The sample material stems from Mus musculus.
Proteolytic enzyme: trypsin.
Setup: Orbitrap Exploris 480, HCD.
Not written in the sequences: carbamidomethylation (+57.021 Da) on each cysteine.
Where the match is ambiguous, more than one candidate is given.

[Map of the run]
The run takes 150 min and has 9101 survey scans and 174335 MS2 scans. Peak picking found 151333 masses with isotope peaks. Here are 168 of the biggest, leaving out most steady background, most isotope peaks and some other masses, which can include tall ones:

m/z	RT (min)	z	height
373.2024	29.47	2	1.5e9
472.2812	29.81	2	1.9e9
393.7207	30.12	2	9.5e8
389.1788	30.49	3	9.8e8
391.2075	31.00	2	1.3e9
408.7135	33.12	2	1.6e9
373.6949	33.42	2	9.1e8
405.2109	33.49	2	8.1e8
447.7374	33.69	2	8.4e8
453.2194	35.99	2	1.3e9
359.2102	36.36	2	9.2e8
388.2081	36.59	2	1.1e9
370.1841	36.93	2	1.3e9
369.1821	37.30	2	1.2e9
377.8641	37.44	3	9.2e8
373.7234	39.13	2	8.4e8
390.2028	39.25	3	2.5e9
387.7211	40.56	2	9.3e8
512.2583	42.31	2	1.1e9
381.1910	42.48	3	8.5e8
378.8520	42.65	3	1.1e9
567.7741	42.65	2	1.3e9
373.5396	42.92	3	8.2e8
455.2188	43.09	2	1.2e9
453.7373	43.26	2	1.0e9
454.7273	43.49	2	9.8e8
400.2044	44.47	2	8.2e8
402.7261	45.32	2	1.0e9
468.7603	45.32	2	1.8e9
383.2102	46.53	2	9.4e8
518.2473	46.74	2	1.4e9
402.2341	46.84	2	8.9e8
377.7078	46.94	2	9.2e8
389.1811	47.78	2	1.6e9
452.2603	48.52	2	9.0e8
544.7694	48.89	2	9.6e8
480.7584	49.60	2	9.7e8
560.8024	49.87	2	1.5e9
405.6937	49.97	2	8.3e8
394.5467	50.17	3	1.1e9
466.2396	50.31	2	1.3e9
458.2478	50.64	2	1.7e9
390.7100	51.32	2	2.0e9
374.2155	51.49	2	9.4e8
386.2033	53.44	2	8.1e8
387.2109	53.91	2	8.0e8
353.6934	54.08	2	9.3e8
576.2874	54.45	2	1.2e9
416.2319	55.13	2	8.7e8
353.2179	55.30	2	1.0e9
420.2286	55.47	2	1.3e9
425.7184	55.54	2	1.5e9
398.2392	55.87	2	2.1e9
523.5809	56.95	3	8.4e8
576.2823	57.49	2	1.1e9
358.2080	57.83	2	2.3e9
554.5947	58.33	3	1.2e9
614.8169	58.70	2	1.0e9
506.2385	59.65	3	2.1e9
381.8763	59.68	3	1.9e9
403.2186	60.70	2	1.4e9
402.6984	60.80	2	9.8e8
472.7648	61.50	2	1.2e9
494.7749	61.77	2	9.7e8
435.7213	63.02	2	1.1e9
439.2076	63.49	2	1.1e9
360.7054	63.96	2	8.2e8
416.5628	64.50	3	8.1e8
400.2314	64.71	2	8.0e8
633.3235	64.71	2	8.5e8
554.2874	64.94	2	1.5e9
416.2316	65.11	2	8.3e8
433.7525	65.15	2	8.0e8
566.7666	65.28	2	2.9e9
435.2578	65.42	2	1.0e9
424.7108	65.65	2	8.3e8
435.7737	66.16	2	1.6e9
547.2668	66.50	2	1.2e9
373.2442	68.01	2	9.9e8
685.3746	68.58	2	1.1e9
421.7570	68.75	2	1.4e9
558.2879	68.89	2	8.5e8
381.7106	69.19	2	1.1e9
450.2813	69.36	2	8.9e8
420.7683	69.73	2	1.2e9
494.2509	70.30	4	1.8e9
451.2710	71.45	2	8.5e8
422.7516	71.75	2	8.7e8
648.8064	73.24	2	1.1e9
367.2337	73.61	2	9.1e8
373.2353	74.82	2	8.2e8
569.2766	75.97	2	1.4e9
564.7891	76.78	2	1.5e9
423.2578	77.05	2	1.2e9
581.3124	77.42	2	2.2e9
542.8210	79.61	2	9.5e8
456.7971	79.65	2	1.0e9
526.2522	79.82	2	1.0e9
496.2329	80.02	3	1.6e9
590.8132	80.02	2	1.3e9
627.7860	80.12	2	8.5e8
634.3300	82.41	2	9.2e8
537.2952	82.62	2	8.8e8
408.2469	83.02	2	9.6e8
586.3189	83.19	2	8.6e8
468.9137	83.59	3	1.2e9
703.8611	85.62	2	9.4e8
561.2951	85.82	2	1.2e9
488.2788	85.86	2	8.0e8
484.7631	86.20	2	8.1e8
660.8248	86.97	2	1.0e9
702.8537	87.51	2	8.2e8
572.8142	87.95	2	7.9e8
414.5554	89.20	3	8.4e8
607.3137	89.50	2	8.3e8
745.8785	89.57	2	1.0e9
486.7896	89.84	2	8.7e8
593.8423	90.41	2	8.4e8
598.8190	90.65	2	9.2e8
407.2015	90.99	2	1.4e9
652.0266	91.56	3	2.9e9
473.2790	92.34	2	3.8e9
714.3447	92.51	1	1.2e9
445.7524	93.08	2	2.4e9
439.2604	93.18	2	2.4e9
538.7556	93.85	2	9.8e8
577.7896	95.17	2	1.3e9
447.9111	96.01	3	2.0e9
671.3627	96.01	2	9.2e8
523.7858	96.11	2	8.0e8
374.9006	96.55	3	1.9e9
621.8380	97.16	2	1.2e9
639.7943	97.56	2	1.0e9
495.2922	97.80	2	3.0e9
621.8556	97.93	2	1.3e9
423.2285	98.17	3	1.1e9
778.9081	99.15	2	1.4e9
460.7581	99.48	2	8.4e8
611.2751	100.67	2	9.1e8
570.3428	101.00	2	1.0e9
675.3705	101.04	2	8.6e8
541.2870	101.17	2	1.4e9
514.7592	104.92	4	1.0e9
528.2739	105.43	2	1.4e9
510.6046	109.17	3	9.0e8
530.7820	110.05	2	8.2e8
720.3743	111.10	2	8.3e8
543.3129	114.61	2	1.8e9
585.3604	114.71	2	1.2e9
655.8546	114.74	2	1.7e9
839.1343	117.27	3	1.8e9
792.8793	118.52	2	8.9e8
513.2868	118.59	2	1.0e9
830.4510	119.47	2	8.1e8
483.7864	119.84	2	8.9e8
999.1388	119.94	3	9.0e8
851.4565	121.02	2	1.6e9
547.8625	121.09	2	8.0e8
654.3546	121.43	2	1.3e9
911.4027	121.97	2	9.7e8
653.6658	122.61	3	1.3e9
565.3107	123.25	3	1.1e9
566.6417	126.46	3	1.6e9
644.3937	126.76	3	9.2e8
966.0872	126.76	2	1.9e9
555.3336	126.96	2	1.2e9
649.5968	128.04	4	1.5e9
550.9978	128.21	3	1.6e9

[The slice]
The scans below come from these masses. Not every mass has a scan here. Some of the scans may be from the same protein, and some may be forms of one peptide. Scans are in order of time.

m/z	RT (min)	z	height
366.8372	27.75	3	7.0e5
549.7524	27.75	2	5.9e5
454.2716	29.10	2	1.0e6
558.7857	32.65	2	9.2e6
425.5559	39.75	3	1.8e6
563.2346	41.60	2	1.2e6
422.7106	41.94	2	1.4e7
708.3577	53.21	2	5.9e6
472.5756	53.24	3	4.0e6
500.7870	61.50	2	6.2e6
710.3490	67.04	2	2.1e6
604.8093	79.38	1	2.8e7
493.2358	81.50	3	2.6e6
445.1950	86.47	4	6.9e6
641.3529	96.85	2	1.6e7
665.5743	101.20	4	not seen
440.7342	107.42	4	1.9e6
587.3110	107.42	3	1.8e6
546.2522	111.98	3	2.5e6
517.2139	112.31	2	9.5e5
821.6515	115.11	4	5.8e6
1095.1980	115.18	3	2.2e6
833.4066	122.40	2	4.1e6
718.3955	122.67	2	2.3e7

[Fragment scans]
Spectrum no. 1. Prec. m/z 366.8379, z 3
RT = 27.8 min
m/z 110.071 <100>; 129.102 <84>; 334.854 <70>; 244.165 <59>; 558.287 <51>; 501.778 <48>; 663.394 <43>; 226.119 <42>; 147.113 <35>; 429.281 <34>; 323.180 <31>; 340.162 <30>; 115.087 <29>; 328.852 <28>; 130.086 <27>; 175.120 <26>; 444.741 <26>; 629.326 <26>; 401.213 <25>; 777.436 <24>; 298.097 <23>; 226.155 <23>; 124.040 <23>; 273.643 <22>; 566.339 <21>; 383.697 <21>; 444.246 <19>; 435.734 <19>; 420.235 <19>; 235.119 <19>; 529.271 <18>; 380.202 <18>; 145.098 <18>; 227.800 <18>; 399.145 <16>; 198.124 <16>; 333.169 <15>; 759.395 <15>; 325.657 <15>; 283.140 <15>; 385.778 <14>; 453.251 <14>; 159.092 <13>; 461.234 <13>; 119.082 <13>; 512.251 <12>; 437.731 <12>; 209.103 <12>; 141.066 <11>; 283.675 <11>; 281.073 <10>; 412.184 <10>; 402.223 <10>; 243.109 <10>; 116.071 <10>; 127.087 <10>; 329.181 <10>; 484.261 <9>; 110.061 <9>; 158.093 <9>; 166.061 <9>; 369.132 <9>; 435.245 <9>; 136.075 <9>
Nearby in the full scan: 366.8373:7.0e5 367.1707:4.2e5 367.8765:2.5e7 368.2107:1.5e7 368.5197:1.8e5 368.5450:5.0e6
Matches:
  ATCHAPGQEK [near certain]
Source protein: Zinc finger CCCH domain-containing protein 13 (Zc3h13, E9Q784)
Ions assigned:
| m/z | ion |
|---|---|
| 147.113 | y1 |
| 461.234 | y4 |
| 558.287 | y5 |
| 629.326 | y6 |
| 383.697 | y7++ |
| 412.184 | b8++ |
| 129.102 | y1-H2O |
| 130.086 | y1-NH3 |
| 145.098 | a2 |
| 226.119 | int APG |
| 283.140 | int PGQ |
| 369.132 | int CHA |
| 399.145 | int TCH |
| 110.071 | imm(H) |

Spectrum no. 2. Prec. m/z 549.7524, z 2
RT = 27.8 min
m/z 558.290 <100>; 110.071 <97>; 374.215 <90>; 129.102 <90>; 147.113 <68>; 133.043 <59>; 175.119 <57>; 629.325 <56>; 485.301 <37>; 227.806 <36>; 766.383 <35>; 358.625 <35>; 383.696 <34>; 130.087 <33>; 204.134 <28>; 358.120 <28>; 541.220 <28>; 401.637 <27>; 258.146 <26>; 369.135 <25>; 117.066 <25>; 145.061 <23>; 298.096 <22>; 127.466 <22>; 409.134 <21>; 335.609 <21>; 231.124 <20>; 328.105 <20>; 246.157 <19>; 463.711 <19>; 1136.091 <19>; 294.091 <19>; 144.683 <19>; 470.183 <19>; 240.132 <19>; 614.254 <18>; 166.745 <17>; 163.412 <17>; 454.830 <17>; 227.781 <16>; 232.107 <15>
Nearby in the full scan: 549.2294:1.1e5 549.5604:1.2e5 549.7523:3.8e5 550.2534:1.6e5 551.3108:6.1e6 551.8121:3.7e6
The same neutral mass as scan 1, in a different charge state and at about the same time. The peaks in common include that scan's y1, y5, y6 and y7++.
Matches:
  ATCHAPGQEK [near certain]
Source protein: Zinc finger CCCH domain-containing protein 13 (Zc3h13, E9Q784)
Ions assigned:
| m/z | ion |
|---|---|
| 147.113 | y1 |
| 558.290 | y5 |
| 629.325 | y6 |
| 766.383 | y7 |
| 383.696 | y7++ |
| 463.711 | y8++ |
| 470.183 | b4 |
| 541.220 | b5 |
| 129.102 | y1-H2O |
| 130.087 | y1-NH3 |
| 258.146 | y2-H2O |
| 369.135 | int CHA |
| 110.071 | imm(H) |
| 133.043 | imm(C(cam)) |

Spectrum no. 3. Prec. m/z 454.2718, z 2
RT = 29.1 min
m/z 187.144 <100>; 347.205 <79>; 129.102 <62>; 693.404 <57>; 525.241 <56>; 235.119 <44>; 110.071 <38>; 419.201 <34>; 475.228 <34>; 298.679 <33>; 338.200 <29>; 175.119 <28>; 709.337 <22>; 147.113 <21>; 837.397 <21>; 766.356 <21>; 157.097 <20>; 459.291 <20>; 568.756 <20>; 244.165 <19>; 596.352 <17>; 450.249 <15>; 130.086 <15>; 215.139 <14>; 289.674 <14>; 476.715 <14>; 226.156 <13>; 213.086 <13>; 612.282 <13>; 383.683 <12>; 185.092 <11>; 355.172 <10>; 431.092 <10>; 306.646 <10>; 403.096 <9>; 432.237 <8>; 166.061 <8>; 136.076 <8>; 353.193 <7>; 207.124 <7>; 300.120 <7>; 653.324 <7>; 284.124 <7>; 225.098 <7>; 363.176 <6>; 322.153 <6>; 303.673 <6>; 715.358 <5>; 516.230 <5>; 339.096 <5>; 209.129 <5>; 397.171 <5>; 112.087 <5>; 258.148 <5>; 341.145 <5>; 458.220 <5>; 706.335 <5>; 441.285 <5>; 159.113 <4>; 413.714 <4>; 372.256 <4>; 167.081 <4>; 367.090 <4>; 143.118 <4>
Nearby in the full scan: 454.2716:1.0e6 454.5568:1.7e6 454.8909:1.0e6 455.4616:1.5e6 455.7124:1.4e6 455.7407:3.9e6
Matches:
  TLPHSKPK [near certain]
Source protein: WD repeat-containing protein 46 (Wdr46, Q9Z0H1)
Ions assigned:
| m/z | ion |
|---|---|
| 147.113 | y1 |
| 244.165 | y2 |
| 372.256 | y3 |
| 459.291 | y4 |
| 596.352 | y5 |
| 298.679 | y5++ |
| 693.404 | y6 |
| 347.205 | y6++ |
| 215.139 | b2 |
| 129.102 | y1-H2O |
| 130.086 | y1-NH3 |
| 226.156 | y2-H2O |
| 441.285 | y4-H2O |
| 289.674 | y5-H2O++ |
| 338.200 | y6-H2O++ |
| 187.144 | a2 |
| 207.124 | int PH-CO |
| 225.098 | int HS |
| 235.119 | int PH |
| 322.153 | int PHS |
| 353.193 | int HSK |
| 110.071 | imm(H) |

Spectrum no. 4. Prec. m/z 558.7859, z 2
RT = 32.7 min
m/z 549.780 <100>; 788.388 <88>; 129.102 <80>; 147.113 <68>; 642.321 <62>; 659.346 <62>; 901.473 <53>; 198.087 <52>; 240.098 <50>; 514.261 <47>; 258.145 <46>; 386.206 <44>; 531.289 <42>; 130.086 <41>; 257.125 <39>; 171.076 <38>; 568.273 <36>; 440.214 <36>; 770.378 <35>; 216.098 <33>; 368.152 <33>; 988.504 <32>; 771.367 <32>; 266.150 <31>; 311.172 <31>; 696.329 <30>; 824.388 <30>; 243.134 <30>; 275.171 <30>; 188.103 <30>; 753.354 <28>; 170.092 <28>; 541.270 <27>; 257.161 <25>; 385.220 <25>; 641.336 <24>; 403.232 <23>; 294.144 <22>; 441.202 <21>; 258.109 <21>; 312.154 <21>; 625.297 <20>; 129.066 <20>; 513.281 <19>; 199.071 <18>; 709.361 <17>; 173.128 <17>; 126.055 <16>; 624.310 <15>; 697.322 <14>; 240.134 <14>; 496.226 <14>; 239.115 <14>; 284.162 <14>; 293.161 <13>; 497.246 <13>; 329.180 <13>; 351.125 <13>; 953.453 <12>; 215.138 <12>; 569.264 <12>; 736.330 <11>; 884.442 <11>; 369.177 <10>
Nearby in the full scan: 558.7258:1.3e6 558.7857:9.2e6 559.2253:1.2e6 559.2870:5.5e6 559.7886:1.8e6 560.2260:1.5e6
Matches:
  QSLEQQQQK [near certain]
Source protein: WD repeat-containing protein 46 (Wdr46, Q9Z0H1)
Ions assigned:
| m/z | ion |
|---|---|
| 147.113 | y1 |
| 275.171 | y2 |
| 403.232 | y3 |
| 531.289 | y4 |
| 266.150 | y4++ |
| 659.346 | y5 |
| 788.388 | y6 |
| 901.473 | y7 |
| 988.504 | y8 |
| 216.098 | b2 |
| 329.180 | b3 |
| 129.102 | y1-H2O |
| 130.086 | y1-NH3 |
| 257.161 | y2-H2O |
| 258.145 | y2-NH3 |
| 385.220 | y3-H2O |
| 386.206 | y3-NH3 |
| 514.261 | y4-NH3 |
| 642.321 | y5-NH3 |
| 770.378 | y6-H2O |
| 771.367 | y6-NH3 |
| 884.442 | y7-NH3 |
| 198.087 | b2-H2O |
| 199.071 | b2-NH3 |
| 311.172 | b3-H2O |
| 312.154 | b3-NH3 |
| 440.214 | b4-H2O |
| 441.202 | b4-NH3 |
| 568.273 | b5-H2O |
| 696.329 | b6-H2O |
| 824.388 | b7-H2O |
| 188.103 | a2 |
| 549.780 | precursor-H2O++ |
| 215.138 | int LE-CO |
| 240.098 | int EQ-H2O |
| 243.134 | int LE |
| 257.125 | int QQ |
| 258.109 | int EQ |

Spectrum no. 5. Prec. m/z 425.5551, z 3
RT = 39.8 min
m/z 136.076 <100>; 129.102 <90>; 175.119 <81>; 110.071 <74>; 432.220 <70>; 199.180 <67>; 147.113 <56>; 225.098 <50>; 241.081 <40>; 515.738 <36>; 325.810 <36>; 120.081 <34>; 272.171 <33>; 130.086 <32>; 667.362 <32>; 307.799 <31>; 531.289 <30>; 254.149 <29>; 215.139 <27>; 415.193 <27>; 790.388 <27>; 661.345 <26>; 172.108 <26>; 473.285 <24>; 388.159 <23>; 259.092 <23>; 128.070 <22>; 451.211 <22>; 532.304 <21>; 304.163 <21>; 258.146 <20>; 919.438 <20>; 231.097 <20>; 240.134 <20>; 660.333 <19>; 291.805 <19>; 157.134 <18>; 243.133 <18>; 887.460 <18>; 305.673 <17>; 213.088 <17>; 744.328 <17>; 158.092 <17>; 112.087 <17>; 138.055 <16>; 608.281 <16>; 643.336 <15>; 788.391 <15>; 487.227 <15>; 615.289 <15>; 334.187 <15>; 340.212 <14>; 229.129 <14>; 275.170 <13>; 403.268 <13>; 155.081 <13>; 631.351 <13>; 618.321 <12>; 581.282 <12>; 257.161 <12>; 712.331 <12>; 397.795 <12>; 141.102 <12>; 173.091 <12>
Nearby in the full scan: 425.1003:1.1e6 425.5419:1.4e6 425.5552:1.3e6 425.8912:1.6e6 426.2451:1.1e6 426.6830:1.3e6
Matches:
  LIEEEEEKQK [near certain]
Source protein: Nucleolar protein 10 (Nol10, Q5RJG1)
Ions assigned:
| m/z | ion |
|---|---|
| 147.113 | y1 |
| 275.170 | y2 |
| 403.268 | y3 |
| 532.304 | y4 |
| 661.345 | y5 |
| 790.388 | y6 |
| 919.438 | y7 |
| 581.282 | y9++ |
| 129.102 | y1-H2O |
| 130.086 | y1-NH3 |
| 257.161 | y2-H2O |
| 258.146 | y2-NH3 |
| 643.336 | y5-H2O |
| 451.211 | y7-H2O++ |
| 515.738 | y8-H2O++ |
| 199.180 | a2 |
Another precursor seems to contribute: YSHVQEVQER (3+, m/z 425.54): y1 175.119, y2 304.163, b3 388.159, y3 432.220, b4 487.227, y4 531.289, b5 615.289, y5 660.333, b6 744.328, y6 788.391, y7 887.460

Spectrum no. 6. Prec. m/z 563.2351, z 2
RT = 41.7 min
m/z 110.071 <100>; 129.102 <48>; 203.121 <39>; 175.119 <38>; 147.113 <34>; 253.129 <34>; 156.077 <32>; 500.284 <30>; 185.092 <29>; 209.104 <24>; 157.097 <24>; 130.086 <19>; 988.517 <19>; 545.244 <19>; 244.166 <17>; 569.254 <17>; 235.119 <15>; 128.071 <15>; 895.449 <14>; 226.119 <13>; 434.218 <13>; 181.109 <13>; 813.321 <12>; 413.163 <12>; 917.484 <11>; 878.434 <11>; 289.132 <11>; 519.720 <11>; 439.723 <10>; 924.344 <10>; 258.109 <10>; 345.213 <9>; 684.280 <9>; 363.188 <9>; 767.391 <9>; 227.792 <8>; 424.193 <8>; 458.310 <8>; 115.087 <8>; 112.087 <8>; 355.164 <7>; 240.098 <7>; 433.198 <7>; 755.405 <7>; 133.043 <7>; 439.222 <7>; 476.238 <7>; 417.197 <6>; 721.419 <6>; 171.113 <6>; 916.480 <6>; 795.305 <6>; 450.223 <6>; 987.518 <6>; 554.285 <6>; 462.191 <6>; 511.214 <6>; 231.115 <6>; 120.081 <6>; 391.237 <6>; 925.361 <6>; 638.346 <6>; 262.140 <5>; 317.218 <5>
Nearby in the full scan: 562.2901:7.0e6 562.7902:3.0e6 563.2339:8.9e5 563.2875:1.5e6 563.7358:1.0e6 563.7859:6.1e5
Matches:
  SPQEDGVCPH [near certain]
Source protein: Sorting nexin-8 (Snx8, Q8CFD4)
Ions assigned:
| m/z | ion |
|---|---|
| 156.077 | y1 |
| 253.129 | y2 |
| 413.163 | y3 |
| 569.254 | y5 |
| 684.280 | y6 |
| 813.321 | y7 |
| 519.720 | y9++ |
| 185.092 | b2 |
| 235.119 | y2-H2O |
| 795.305 | y7-H2O |
| 924.344 | y8-NH3 |
| 462.191 | y8-H2O++ |
| 511.214 | y9-NH3++ |
| 157.097 | a2 |
| 355.164 | int PQE |
| 110.071 | imm(H) |
| 133.043 | imm(C(cam)) |

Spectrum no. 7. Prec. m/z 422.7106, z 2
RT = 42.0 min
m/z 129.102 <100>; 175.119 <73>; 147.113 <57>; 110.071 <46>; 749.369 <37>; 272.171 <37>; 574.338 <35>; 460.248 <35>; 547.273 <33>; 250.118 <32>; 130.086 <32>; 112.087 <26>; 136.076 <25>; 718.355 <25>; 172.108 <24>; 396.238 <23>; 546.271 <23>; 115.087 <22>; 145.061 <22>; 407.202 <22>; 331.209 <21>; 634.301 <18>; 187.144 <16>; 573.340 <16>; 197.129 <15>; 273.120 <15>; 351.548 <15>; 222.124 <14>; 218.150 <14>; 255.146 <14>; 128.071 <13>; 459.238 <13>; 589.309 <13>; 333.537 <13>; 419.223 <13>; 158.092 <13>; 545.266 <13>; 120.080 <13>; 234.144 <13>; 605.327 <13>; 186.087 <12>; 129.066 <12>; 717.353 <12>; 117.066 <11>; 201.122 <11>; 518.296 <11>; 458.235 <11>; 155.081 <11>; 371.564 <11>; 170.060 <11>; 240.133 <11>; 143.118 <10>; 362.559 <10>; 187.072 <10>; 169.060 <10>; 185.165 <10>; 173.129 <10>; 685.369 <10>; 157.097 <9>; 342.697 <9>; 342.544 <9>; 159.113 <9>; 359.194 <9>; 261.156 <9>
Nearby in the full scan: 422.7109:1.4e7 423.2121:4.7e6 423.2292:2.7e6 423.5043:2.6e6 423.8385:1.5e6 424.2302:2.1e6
Matches:
  EGLSGEPR [very likely]
Source protein: MKI67 FHA domain-interacting nucleolar phosphoprotein (Nifk, Q91VE6)
Ions assigned:
| m/z | ion |
|---|---|
| 175.119 | y1 |
| 272.171 | y2 |
| 458.235 | y4 |
| 545.266 | y5 |
| 187.072 | b2 |
| 158.092 | y1-NH3 |
| 255.146 | y2-NH3 |
| 169.060 | b2-H2O |
| 112.087 | imm(R-NH3) |

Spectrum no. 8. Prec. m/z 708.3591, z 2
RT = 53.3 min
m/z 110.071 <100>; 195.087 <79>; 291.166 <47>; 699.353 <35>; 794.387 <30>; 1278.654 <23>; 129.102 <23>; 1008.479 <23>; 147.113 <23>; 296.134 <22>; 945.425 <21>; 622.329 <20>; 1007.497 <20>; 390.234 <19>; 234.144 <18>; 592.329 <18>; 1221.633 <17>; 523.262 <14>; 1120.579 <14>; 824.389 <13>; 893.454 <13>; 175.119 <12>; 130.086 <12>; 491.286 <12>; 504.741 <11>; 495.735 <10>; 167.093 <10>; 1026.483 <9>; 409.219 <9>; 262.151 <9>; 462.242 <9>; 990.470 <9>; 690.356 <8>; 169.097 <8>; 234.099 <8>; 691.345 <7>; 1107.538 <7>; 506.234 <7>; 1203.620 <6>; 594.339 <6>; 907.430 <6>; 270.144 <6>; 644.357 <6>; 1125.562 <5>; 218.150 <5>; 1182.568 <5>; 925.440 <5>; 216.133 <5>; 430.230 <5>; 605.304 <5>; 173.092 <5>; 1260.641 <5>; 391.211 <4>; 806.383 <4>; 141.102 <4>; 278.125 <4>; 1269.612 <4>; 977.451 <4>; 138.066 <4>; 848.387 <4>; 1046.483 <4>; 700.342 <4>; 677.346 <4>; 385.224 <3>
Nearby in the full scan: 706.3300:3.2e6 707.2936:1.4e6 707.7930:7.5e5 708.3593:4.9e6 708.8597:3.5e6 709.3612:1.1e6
Matches:
  HGTLNVSDTTVGSK [near certain]
Source protein: Nucleolar protein 10 (Nol10, Q5RJG1)
Ions assigned:
| m/z | ion |
|---|---|
| 147.113 | y1 |
| 234.144 | y2 |
| 291.166 | y3 |
| 390.234 | y4 |
| 491.286 | y5 |
| 592.329 | y6 |
| 794.387 | y8 |
| 893.454 | y9 |
| 1007.497 | y10 |
| 1120.579 | y11 |
| 1221.633 | y12 |
| 1278.654 | y13 |
| 195.087 | b2 |
| 296.134 | b3 |
| 409.219 | b4 |
| 523.262 | b5 |
| 622.329 | b6 |
| 824.389 | b8 |
| 925.440 | b9 |
| 1026.483 | b10 |
| 1125.562 | b11 |
| 1182.568 | b12 |
| 1269.612 | b13 |
| 129.102 | y1-H2O |
| 130.086 | y1-NH3 |
| 216.133 | y2-H2O |
| 990.470 | y10-NH3 |
| 495.735 | y10-NH3++ |
| 1203.620 | y12-H2O |
| 1260.641 | y13-H2O |
| 278.125 | b3-H2O |
| 391.211 | b4-H2O |
| 506.234 | b5-NH3 |
| 605.304 | b6-NH3 |
| 691.345 | b7-H2O |
| 806.383 | b8-H2O |
| 907.430 | b9-H2O |
| 1008.479 | b10-H2O |
| 504.741 | b10-H2O++ |
| 1107.538 | b11-H2O |
| 167.093 | a2 |
| 594.339 | a6 |
| 699.353 | precursor-H2O++ |
| 110.071 | imm(H) |

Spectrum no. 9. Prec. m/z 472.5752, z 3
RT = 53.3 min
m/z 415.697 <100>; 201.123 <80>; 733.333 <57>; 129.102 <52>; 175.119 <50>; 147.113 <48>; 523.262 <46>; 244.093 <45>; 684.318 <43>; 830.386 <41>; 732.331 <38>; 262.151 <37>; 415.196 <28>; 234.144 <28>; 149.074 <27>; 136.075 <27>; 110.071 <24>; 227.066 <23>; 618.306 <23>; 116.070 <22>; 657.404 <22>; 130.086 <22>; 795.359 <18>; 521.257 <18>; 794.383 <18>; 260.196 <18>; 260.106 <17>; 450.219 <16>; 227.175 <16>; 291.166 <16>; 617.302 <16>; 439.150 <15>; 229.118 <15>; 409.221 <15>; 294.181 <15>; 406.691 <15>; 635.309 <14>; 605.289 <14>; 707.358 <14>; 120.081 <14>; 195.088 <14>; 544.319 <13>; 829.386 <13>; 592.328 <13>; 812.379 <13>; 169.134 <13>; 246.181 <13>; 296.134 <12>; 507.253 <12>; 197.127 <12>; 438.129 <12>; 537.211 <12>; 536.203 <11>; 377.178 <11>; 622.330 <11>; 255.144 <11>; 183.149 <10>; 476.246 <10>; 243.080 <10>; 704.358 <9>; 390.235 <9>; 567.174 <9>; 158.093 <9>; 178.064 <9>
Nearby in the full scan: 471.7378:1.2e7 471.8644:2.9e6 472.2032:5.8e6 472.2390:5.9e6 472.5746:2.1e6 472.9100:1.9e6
Same neutral mass as scan 8, at another charge and at about the same time. The peaks in common include that scan's b5, b6, y1, y2, y3, y4, y6 and y8.
Matches:
  HGTLNVSDTTVGSK [near certain]
Source protein: Nucleolar protein 10 (Nol10, Q5RJG1)
Ions assigned:
| m/z | ion |
|---|---|
| 147.113 | y1 |
| 234.144 | y2 |
| 291.166 | y3 |
| 390.235 | y4 |
| 592.328 | y6 |
| 707.358 | y7 |
| 794.383 | y8 |
| 195.088 | b2 |
| 296.134 | b3 |
| 409.221 | b4 |
| 523.262 | b5 |
| 622.330 | b6 |
| 635.309 | b13++ |
| 129.102 | y1-H2O |
| 130.086 | y1-NH3 |
| 110.071 | imm(H) |

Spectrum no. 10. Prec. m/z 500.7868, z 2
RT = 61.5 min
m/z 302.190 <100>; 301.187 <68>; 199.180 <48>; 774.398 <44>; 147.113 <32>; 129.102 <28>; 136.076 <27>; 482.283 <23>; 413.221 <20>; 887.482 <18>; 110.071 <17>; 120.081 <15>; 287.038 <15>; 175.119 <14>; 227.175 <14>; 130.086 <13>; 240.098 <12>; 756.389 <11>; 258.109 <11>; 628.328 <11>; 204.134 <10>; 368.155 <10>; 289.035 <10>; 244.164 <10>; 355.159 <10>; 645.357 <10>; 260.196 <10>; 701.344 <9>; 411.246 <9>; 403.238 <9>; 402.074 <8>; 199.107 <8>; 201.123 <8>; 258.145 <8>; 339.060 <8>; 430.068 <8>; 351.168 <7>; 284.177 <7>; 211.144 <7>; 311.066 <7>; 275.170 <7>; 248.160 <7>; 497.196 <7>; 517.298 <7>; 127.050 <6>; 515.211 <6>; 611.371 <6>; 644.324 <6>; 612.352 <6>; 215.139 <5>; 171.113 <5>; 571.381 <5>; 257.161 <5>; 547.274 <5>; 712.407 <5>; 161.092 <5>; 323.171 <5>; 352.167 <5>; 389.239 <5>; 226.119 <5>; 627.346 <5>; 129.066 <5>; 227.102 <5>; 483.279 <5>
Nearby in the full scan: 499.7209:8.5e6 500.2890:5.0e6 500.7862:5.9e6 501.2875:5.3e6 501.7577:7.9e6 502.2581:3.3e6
Matches:
  LLEQQELK [near certain]
Source protein: Nucleolar protein 10 (Nol10, Q5RJG1)
Ions assigned:
| m/z | ion |
|---|---|
| 147.113 | y1 |
| 260.196 | y2 |
| 389.239 | y3 |
| 517.298 | y4 |
| 645.357 | y5 |
| 774.398 | y6 |
| 887.482 | y7 |
| 227.175 | b2 |
| 129.102 | y1-H2O |
| 130.086 | y1-NH3 |
| 627.346 | y5-H2O |
| 628.328 | y5-NH3 |
| 756.389 | y6-H2O |
| 199.180 | a2 |
| 515.211 | int EQQE |

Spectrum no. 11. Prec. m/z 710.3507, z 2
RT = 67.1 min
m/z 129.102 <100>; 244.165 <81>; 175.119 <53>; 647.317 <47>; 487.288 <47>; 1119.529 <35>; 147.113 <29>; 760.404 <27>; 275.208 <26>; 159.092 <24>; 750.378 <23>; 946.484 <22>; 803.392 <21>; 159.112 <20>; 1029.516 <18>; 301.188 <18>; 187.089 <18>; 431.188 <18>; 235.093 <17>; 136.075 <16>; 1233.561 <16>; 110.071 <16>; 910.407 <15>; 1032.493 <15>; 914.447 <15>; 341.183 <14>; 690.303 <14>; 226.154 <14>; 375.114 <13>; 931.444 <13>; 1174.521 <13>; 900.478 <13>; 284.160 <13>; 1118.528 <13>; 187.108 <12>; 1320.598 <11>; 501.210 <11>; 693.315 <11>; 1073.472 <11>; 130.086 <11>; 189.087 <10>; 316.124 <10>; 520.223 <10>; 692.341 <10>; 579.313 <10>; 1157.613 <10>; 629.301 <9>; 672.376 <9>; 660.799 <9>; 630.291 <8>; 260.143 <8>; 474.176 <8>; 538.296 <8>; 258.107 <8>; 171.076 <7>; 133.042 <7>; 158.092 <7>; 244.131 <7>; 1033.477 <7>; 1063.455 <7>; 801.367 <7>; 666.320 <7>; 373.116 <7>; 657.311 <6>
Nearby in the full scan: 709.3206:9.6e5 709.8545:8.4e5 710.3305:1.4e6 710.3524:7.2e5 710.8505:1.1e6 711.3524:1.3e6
Matches:
  MMKEDISNNIPK [near certain]
Source protein: MKI67 FHA domain-interacting nucleolar phosphoprotein (Nifk, Q91VE6)
Ions assigned:
| m/z | ion |
|---|---|
| 147.113 | y1 |
| 244.165 | y2 |
| 900.478 | y8 |
| 1029.516 | y9 |
| 1157.613 | y10 |
| 579.313 | y10++ |
| 520.223 | b4 |
| 1063.455 | b9 |
| 129.102 | y1-H2O |
| 130.086 | y1-NH3 |
| 226.154 | y2-H2O |
| 235.093 | a2 |

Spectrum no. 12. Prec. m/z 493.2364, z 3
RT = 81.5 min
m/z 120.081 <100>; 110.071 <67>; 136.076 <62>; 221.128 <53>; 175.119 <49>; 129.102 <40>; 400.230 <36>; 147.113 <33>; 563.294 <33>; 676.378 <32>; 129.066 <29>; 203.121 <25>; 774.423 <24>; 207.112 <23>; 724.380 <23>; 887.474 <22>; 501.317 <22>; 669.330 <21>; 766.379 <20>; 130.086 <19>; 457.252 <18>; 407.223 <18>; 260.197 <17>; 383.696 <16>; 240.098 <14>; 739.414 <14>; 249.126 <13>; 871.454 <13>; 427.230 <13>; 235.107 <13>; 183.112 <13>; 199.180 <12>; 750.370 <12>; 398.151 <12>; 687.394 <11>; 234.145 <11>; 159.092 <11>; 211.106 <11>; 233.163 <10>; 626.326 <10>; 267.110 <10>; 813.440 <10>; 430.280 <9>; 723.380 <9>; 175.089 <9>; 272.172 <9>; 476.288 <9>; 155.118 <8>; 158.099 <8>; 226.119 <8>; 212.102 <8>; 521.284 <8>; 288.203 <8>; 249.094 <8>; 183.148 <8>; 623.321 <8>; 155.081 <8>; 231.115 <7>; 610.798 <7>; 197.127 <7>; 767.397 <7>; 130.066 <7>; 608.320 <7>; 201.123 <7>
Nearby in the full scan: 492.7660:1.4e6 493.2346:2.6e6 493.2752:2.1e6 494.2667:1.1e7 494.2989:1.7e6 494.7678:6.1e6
Matches:
  EQFMEHLYPQR [near certain]
Source protein: tRNA wybutosine-synthesizing protein 5 (Tyw5, A2RSX7)
Ions assigned:
| m/z | ion |
|---|---|
| 175.119 | y1 |
| 400.230 | y3 |
| 563.294 | y4 |
| 676.378 | y5 |
| 813.440 | y6 |
| 407.223 | y6++ |
| 610.798 | y9++ |
| 240.098 | b2-H2O |
| 398.151 | int MEH |
| 110.071 | imm(H) |
| 120.081 | imm(F) |
| 136.076 | imm(Y) |

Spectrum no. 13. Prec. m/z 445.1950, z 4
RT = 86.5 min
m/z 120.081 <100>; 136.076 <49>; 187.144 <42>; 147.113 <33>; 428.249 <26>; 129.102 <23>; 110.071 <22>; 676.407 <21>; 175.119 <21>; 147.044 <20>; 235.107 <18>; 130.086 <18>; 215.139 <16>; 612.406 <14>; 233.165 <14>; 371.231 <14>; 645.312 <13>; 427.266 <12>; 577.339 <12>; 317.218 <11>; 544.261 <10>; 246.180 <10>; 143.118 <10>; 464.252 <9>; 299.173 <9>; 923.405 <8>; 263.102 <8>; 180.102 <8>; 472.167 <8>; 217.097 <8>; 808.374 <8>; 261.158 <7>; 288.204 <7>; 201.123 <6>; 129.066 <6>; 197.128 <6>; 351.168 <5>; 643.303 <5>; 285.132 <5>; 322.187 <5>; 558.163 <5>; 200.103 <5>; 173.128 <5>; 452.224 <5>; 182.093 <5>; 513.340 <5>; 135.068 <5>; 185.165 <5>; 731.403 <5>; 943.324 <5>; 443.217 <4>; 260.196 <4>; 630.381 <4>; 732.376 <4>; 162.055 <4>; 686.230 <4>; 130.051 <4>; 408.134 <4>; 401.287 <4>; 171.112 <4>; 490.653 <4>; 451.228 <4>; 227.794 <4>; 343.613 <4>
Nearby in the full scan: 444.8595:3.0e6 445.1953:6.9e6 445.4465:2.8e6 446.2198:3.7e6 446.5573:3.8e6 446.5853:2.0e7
Matches: unknown

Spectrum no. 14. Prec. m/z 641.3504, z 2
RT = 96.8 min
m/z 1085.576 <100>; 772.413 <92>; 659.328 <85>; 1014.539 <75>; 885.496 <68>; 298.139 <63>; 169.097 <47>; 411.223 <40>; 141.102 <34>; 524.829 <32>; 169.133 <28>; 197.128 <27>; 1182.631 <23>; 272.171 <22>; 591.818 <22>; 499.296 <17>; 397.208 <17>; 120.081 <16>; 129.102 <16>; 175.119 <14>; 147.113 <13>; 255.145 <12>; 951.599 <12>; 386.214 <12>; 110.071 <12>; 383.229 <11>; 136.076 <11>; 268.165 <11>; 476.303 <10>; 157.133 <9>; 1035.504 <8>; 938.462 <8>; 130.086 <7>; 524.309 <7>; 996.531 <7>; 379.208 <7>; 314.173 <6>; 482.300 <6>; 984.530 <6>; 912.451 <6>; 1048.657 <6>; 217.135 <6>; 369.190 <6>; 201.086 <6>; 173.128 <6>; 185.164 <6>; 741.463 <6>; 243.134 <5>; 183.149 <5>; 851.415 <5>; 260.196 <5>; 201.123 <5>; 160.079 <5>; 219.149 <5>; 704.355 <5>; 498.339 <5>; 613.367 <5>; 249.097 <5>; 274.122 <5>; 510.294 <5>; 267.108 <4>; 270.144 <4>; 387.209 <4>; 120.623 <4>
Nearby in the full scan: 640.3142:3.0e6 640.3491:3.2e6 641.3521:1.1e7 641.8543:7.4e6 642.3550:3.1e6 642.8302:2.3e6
Matches:
  VPAELICLNPR [near certain]
Source protein: WD repeat-containing protein 46 (Wdr46, Q9Z0H1)
Ions assigned:
| m/z | ion |
|---|---|
| 175.119 | y1 |
| 272.171 | y2 |
| 386.214 | y3 |
| 499.296 | y4 |
| 659.328 | y5 |
| 772.413 | y6 |
| 885.496 | y7 |
| 1014.539 | y8 |
| 1085.576 | y9 |
| 1182.631 | y10 |
| 591.818 | y10++ |
| 197.128 | b2 |
| 268.165 | b3 |
| 397.208 | b4 |
| 510.294 | b5 |
| 255.145 | y2-NH3 |
| 369.190 | y3-NH3 |
| 996.531 | y8-H2O |
| 169.133 | a2 |
| 482.300 | a5 |
| 141.102 | int PA-CO |
| 169.097 | int PA |
| 201.086 | int AE |
| 243.134 | int EL |
| 274.122 | int IC |
| 298.139 | int PAE |
| 314.173 | int AEL |
| 411.223 | int PAEL |
| 524.309 | int PAELI |

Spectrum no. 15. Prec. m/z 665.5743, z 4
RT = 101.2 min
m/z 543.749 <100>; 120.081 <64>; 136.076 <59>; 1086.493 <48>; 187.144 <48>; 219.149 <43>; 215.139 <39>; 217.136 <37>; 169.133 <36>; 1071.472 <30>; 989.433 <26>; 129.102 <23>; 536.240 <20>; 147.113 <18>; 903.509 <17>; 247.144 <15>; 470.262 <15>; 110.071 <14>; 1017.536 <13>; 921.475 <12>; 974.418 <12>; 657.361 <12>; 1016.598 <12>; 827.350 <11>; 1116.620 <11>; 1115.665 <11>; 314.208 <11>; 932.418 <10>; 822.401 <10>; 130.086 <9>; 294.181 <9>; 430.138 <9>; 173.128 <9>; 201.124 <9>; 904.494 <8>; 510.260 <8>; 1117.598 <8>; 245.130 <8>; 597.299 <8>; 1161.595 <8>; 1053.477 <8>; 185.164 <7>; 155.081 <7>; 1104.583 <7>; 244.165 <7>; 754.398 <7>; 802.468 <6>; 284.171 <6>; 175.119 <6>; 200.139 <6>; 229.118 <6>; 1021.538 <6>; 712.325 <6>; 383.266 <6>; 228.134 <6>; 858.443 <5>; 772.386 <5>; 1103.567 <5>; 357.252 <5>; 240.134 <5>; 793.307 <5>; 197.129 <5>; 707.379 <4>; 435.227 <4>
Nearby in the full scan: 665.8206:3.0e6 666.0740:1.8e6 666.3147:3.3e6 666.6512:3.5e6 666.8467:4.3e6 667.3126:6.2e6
Matches:
  FVLSGNLHGGSVVASYPFDDSPEHK [very likely]
Source protein: Carboxypeptidase D (Cpd, O89001)
Ions assigned:
| m/z | ion |
|---|---|
| 147.113 | y1 |
| 284.171 | y2 |
| 597.299 | y5 |
| 712.325 | y6 |
| 827.350 | y7 |
| 974.418 | y8 |
| 1071.472 | y9 |
| 536.240 | y9++ |
| 247.144 | b2 |
| 129.102 | y1-H2O |
| 130.086 | y1-NH3 |
| 219.149 | a2 |
| 110.071 | imm(H) |
| 120.081 | imm(F) |
| 136.076 | imm(Y) |

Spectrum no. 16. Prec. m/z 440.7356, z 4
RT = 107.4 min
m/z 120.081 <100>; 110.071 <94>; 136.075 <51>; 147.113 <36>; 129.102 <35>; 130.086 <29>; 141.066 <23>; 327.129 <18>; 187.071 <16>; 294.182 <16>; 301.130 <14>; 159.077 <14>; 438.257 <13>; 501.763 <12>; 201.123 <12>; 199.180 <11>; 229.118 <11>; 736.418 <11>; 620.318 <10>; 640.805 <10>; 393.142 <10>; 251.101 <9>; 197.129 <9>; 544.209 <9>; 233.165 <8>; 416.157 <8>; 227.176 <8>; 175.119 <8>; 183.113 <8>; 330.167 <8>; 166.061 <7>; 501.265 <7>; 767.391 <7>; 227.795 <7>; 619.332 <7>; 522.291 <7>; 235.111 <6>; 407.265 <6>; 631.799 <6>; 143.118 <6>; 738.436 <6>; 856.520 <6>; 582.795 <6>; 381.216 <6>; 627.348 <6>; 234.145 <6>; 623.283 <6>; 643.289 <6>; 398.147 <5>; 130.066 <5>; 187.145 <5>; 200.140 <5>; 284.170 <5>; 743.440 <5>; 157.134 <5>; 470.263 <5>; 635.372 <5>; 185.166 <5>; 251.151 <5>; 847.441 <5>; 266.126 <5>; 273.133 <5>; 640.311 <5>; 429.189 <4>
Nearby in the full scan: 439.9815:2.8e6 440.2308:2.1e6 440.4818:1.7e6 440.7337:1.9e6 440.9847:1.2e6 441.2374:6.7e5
Matches:
  YNDFVVFHEVLLHK [very likely]
Source protein: Sorting nexin-8 (Snx8, Q8CFD4)
Ions assigned:
| m/z | ion |
|---|---|
| 147.113 | y1 |
| 284.170 | y2 |
| 738.436 | y6 |
| 438.257 | y7++ |
| 393.142 | b3 |
| 129.102 | y1-H2O |
| 130.086 | y1-NH3 |
| 199.180 | int LL-CO |
| 201.123 | int EV-CO |
| 227.176 | int LL |
| 229.118 | int EV |
| 251.151 | int LH |
| 110.071 | imm(H) |
| 120.081 | imm(F) |
| 136.075 | imm(Y) |

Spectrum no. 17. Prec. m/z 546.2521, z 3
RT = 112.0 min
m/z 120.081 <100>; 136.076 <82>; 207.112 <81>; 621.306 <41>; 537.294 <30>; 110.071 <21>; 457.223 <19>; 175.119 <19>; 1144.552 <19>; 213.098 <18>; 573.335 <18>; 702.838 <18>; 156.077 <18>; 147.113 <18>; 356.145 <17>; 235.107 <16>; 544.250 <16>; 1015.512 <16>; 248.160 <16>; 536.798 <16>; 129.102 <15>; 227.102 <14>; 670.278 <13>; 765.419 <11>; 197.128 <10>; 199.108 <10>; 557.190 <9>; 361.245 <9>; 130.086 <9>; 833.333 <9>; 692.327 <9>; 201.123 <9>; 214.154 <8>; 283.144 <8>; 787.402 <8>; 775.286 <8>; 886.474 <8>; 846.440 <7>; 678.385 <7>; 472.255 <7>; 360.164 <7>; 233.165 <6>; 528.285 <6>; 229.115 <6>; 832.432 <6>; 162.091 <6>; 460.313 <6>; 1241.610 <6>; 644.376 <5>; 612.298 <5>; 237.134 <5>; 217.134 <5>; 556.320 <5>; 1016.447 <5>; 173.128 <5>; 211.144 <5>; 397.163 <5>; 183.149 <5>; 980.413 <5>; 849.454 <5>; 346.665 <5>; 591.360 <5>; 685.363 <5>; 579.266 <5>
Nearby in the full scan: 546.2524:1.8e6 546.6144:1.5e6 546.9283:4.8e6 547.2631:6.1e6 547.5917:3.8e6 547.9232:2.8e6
Matches:
  VHCCLYFISPFGH [near certain]
Source protein: Septin-5 (Septin5, Q9Z2Q6) (or a close relative)
Ions assigned:
| m/z | ion |
|---|---|
| 156.077 | y1 |
| 213.098 | y2 |
| 360.164 | y3 |
| 457.223 | y4 |
| 229.115 | y4++ |
| 544.250 | y5 |
| 237.134 | b2 |
| 397.163 | b3 |
| 557.190 | b4 |
| 670.278 | b5 |
| 833.333 | b6 |
| 980.413 | b7 |
| 110.071 | imm(H) |
| 120.081 | imm(F) |
| 136.076 | imm(Y) |

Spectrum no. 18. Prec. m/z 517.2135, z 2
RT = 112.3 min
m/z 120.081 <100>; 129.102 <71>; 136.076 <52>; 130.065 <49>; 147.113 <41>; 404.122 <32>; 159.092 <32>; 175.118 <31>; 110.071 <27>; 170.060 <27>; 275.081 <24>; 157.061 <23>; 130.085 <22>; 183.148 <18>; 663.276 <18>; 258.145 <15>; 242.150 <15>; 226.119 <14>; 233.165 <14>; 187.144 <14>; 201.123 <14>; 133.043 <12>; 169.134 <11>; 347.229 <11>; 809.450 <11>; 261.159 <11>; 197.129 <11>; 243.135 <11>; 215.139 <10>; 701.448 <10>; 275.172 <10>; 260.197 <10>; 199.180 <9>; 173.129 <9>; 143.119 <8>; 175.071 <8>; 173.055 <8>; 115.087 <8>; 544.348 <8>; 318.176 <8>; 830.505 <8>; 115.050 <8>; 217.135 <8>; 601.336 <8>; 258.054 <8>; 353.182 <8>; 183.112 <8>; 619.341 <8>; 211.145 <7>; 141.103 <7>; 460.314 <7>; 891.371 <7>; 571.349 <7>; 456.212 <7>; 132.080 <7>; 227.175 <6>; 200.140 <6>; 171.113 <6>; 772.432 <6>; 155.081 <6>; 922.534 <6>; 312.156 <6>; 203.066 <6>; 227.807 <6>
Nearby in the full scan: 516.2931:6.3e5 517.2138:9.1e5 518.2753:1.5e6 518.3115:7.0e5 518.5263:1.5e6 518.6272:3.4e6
Matches: none found

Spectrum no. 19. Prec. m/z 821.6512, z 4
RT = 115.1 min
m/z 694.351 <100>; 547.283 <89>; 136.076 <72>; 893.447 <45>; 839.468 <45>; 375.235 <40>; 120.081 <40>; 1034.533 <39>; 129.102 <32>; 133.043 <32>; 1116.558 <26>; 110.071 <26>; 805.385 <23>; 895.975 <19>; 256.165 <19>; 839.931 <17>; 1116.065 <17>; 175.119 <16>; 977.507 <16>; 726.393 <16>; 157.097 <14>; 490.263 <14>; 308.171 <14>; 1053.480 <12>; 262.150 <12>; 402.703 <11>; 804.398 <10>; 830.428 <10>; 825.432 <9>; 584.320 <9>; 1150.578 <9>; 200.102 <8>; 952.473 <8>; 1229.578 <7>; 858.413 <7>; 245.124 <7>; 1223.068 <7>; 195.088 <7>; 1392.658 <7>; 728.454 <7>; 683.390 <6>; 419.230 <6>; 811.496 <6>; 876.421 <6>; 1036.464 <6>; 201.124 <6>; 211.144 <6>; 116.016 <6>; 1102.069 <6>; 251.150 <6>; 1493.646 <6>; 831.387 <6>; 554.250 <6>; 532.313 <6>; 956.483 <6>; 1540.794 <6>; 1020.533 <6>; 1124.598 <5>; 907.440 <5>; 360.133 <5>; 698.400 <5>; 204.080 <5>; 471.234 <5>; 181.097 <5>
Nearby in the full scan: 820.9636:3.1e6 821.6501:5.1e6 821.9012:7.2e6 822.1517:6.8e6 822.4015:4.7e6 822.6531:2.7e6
Matches:
  GVVYLGHLPSTLSESHIYNYCAQFGDISR [near certain]
Source protein: MKI67 FHA domain-interacting nucleolar phosphoprotein (Nifk, Q91VE6)
Ions assigned:
| m/z | ion |
|---|---|
| 175.119 | y1 |
| 262.150 | y2 |
| 375.235 | y3 |
| 490.263 | y4 |
| 547.283 | y5 |
| 694.351 | y6 |
| 893.447 | y8 |
| 1053.480 | y9 |
| 1493.646 | y12 |
| 1223.068 | y21++ |
| 157.097 | b2 |
| 256.165 | b3 |
| 419.230 | b4 |
| 532.313 | b5 |
| 726.393 | b7 |
| 839.468 | b8 |
| 1124.598 | b11 |
| 1540.794 | b15 |
| 895.975 | b17++ |
| 977.507 | b18++ |
| 1034.533 | b19++ |
| 1116.065 | b20++ |
| 245.124 | y2-NH3 |
| 804.398 | y7-H2O |
| 805.385 | y7-NH3 |
| 402.703 | y7-H2O++ |
| 876.421 | y8-NH3 |
| 830.428 | b16-H2O++ |
| 129.102 | a2 |
| 698.400 | a7 |
| 195.088 | int GH |
| 200.102 | int AQ |
| 201.124 | int LS |
| 211.144 | int LP |
| 251.150 | int HL |
| 308.171 | int LGH |
| 360.133 | int CAQ |
| 471.234 | int YLGH |
| 110.071 | imm(H) |
| 120.081 | imm(F) |
| 133.043 | imm(C(cam)) |
| 136.076 | imm(Y) |
| 1116.558 | b20++ isotope |

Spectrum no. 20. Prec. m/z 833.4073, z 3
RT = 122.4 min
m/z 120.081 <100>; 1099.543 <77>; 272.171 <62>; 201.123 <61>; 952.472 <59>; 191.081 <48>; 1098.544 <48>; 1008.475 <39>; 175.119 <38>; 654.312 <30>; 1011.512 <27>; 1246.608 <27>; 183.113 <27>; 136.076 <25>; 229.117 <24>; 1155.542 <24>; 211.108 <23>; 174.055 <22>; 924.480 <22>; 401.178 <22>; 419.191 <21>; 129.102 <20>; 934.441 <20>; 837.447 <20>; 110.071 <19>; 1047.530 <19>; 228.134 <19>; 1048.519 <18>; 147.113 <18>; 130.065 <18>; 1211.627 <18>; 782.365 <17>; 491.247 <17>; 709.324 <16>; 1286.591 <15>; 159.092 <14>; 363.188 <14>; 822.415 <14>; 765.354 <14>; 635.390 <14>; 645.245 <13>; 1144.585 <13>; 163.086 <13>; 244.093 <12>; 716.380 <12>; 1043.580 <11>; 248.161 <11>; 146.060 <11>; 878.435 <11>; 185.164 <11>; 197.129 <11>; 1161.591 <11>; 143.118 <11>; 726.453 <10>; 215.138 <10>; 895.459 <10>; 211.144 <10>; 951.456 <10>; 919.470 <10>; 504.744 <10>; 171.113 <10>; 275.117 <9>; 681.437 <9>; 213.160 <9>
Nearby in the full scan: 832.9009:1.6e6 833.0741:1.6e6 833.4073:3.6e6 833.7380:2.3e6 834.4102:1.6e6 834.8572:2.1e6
Matches:
  HLSAENGLEGFMLSSSSDLALYR at M+1 [near certain]
Source protein: Carboxypeptidase D (Cpd, O89001)
Ions assigned:
| m/z | ion |
|---|---|
| 175.119 | y1 |
| 635.390 | y5 |
| 837.447 | y7 |
| 924.480 | y8 |
| 1011.512 | y9 |
| 1098.544 | y10 |
| 1211.627 | y11 |
| 709.324 | b7 |
| 822.415 | b8 |
| 951.456 | b9 |
| 1008.475 | b10 |
| 504.744 | b10++ |
| 1155.542 | b11 |
| 1286.591 | b12 |
| 110.071 | imm(H) |
| 120.081 | imm(F) |
| 136.076 | imm(Y) |
| 1099.543 | y10 isotope |

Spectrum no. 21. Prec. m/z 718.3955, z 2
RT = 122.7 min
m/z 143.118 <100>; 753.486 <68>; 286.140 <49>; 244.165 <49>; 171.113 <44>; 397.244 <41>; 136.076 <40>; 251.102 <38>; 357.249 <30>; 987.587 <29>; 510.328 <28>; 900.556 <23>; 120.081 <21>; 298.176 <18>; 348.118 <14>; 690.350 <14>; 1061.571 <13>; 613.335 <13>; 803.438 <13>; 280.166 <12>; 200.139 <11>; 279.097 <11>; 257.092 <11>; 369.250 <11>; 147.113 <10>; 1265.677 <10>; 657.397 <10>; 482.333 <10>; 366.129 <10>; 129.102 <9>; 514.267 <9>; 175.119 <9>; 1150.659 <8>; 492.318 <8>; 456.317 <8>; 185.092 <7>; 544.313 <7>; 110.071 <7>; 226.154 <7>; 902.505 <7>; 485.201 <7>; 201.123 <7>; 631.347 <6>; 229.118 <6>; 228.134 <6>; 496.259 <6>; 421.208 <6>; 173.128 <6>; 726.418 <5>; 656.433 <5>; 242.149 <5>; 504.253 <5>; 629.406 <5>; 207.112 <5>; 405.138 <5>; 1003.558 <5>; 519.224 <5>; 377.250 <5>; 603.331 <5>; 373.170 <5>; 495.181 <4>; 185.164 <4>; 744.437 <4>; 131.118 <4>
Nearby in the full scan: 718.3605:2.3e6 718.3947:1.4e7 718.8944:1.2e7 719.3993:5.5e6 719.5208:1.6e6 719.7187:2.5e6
Matches:
  GIDYSFPSLVLPK [near certain]
Source protein: MKI67 FHA domain-interacting nucleolar phosphoprotein (Nifk, Q91VE6)
Ions assigned:
| m/z | ion |
|---|---|
| 147.113 | y1 |
| 244.165 | y2 |
| 357.249 | y3 |
| 456.317 | y4 |
| 656.433 | y6 |
| 753.486 | y7 |
| 377.250 | y7++ |
| 900.556 | y8 |
| 987.587 | y9 |
| 1150.659 | y10 |
| 1265.677 | y11 |
| 171.113 | b2 |
| 286.140 | b3 |
| 129.102 | y1-H2O |
| 226.154 | y2-H2O |
| 143.118 | a2 |
| 173.128 | int SL-CO |
| 185.092 | int PS |
| 201.123 | int SL |
| 229.118 | int ID |
| 251.102 | int YS |
| 279.097 | int DY |
| 280.166 | int PSL-H2O |
| 298.176 | int PSL |
| 348.118 | int DYS-H2O |
| 366.129 | int DYS |
| 397.244 | int PSLV |
| 510.328 | int PSLVL |
| 120.081 | imm(F) |
| 136.076 | imm(Y) |

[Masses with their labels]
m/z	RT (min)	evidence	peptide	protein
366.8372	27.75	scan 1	ATCHAPGQEK	Zc3h13
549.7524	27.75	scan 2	ATCHAPGQEK	Zc3h13
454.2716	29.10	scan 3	TLPHSKPK	Wdr46
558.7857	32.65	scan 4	QSLEQQQQK	Wdr46
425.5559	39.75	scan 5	LIEEEEEKQK	Nol10
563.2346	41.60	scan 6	SPQEDGVCPH	Snx8
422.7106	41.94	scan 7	EGLSGEPR	Nifk
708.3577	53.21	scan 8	HGTLNVSDTTVGSK	Nol10
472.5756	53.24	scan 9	HGTLNVSDTTVGSK	Nol10
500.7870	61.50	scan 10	LLEQQELK	Nol10
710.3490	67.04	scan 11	MMKEDISNNIPK	Nifk
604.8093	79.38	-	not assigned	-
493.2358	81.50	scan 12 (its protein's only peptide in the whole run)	EQFMEHLYPQR	Tyw5 (rests on one peptide)
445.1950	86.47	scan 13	not assigned	-
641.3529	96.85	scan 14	VPAELICLNPR	Wdr46
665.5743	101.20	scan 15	FVLSGNLHGGSVVASYPFDDSPEHK	Cpd
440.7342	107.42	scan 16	YNDFVVFHEVLLHK	Snx8
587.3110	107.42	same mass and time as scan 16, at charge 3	YNDFVVFHEVLLHK	Snx8
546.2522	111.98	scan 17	VHCCLYFISPFGH	Septin5 (or a close relative)
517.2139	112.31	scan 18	not assigned	-
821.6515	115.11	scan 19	GVVYLGHLPSTLSESHIYNYCAQFGDISR	Nifk
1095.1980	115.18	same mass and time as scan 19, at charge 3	GVVYLGHLPSTLSESHIYNYCAQFGDISR	Nifk
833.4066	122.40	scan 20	HLSAENGLEGFMLSSSSDLALYR at M+1	Cpd
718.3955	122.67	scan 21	GIDYSFPSLVLPK	Nifk

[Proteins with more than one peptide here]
- Scans 3, 4 and 14: 3 peptides of WD repeat-containing protein 46 (Wdr46, Q9Z0H1). These scans cover residues 119-126, 508-518 and 582-590 of its 622 residues.
- Scans 5, 8, 9 and 10: 3 peptides of Nucleolar protein 10 (Nol10, Q5RJG1). These scans cover residues 457-466, 523-530 and 627-640 of its 687 residues.
- Scans 6 and 16: 2 peptides of Sorting nexin-8 (Snx8, Q8CFD4). These scans cover residues 105-118 and 450-459 of its 459 residues.
- Scans 7, 11, 19 and 21: 4 peptides of MKI67 FHA domain-interacting nucleolar phosphoprotein (Nifk, Q91VE6). These scans cover residues 47-75, 182-194, 216-223 and 228-239 of its 317 residues.
- Scans 15 and 20: 2 peptides of Carboxypeptidase D (Cpd, O89001). These scans cover residues 249-273 and 907-929 of its 1377 residues.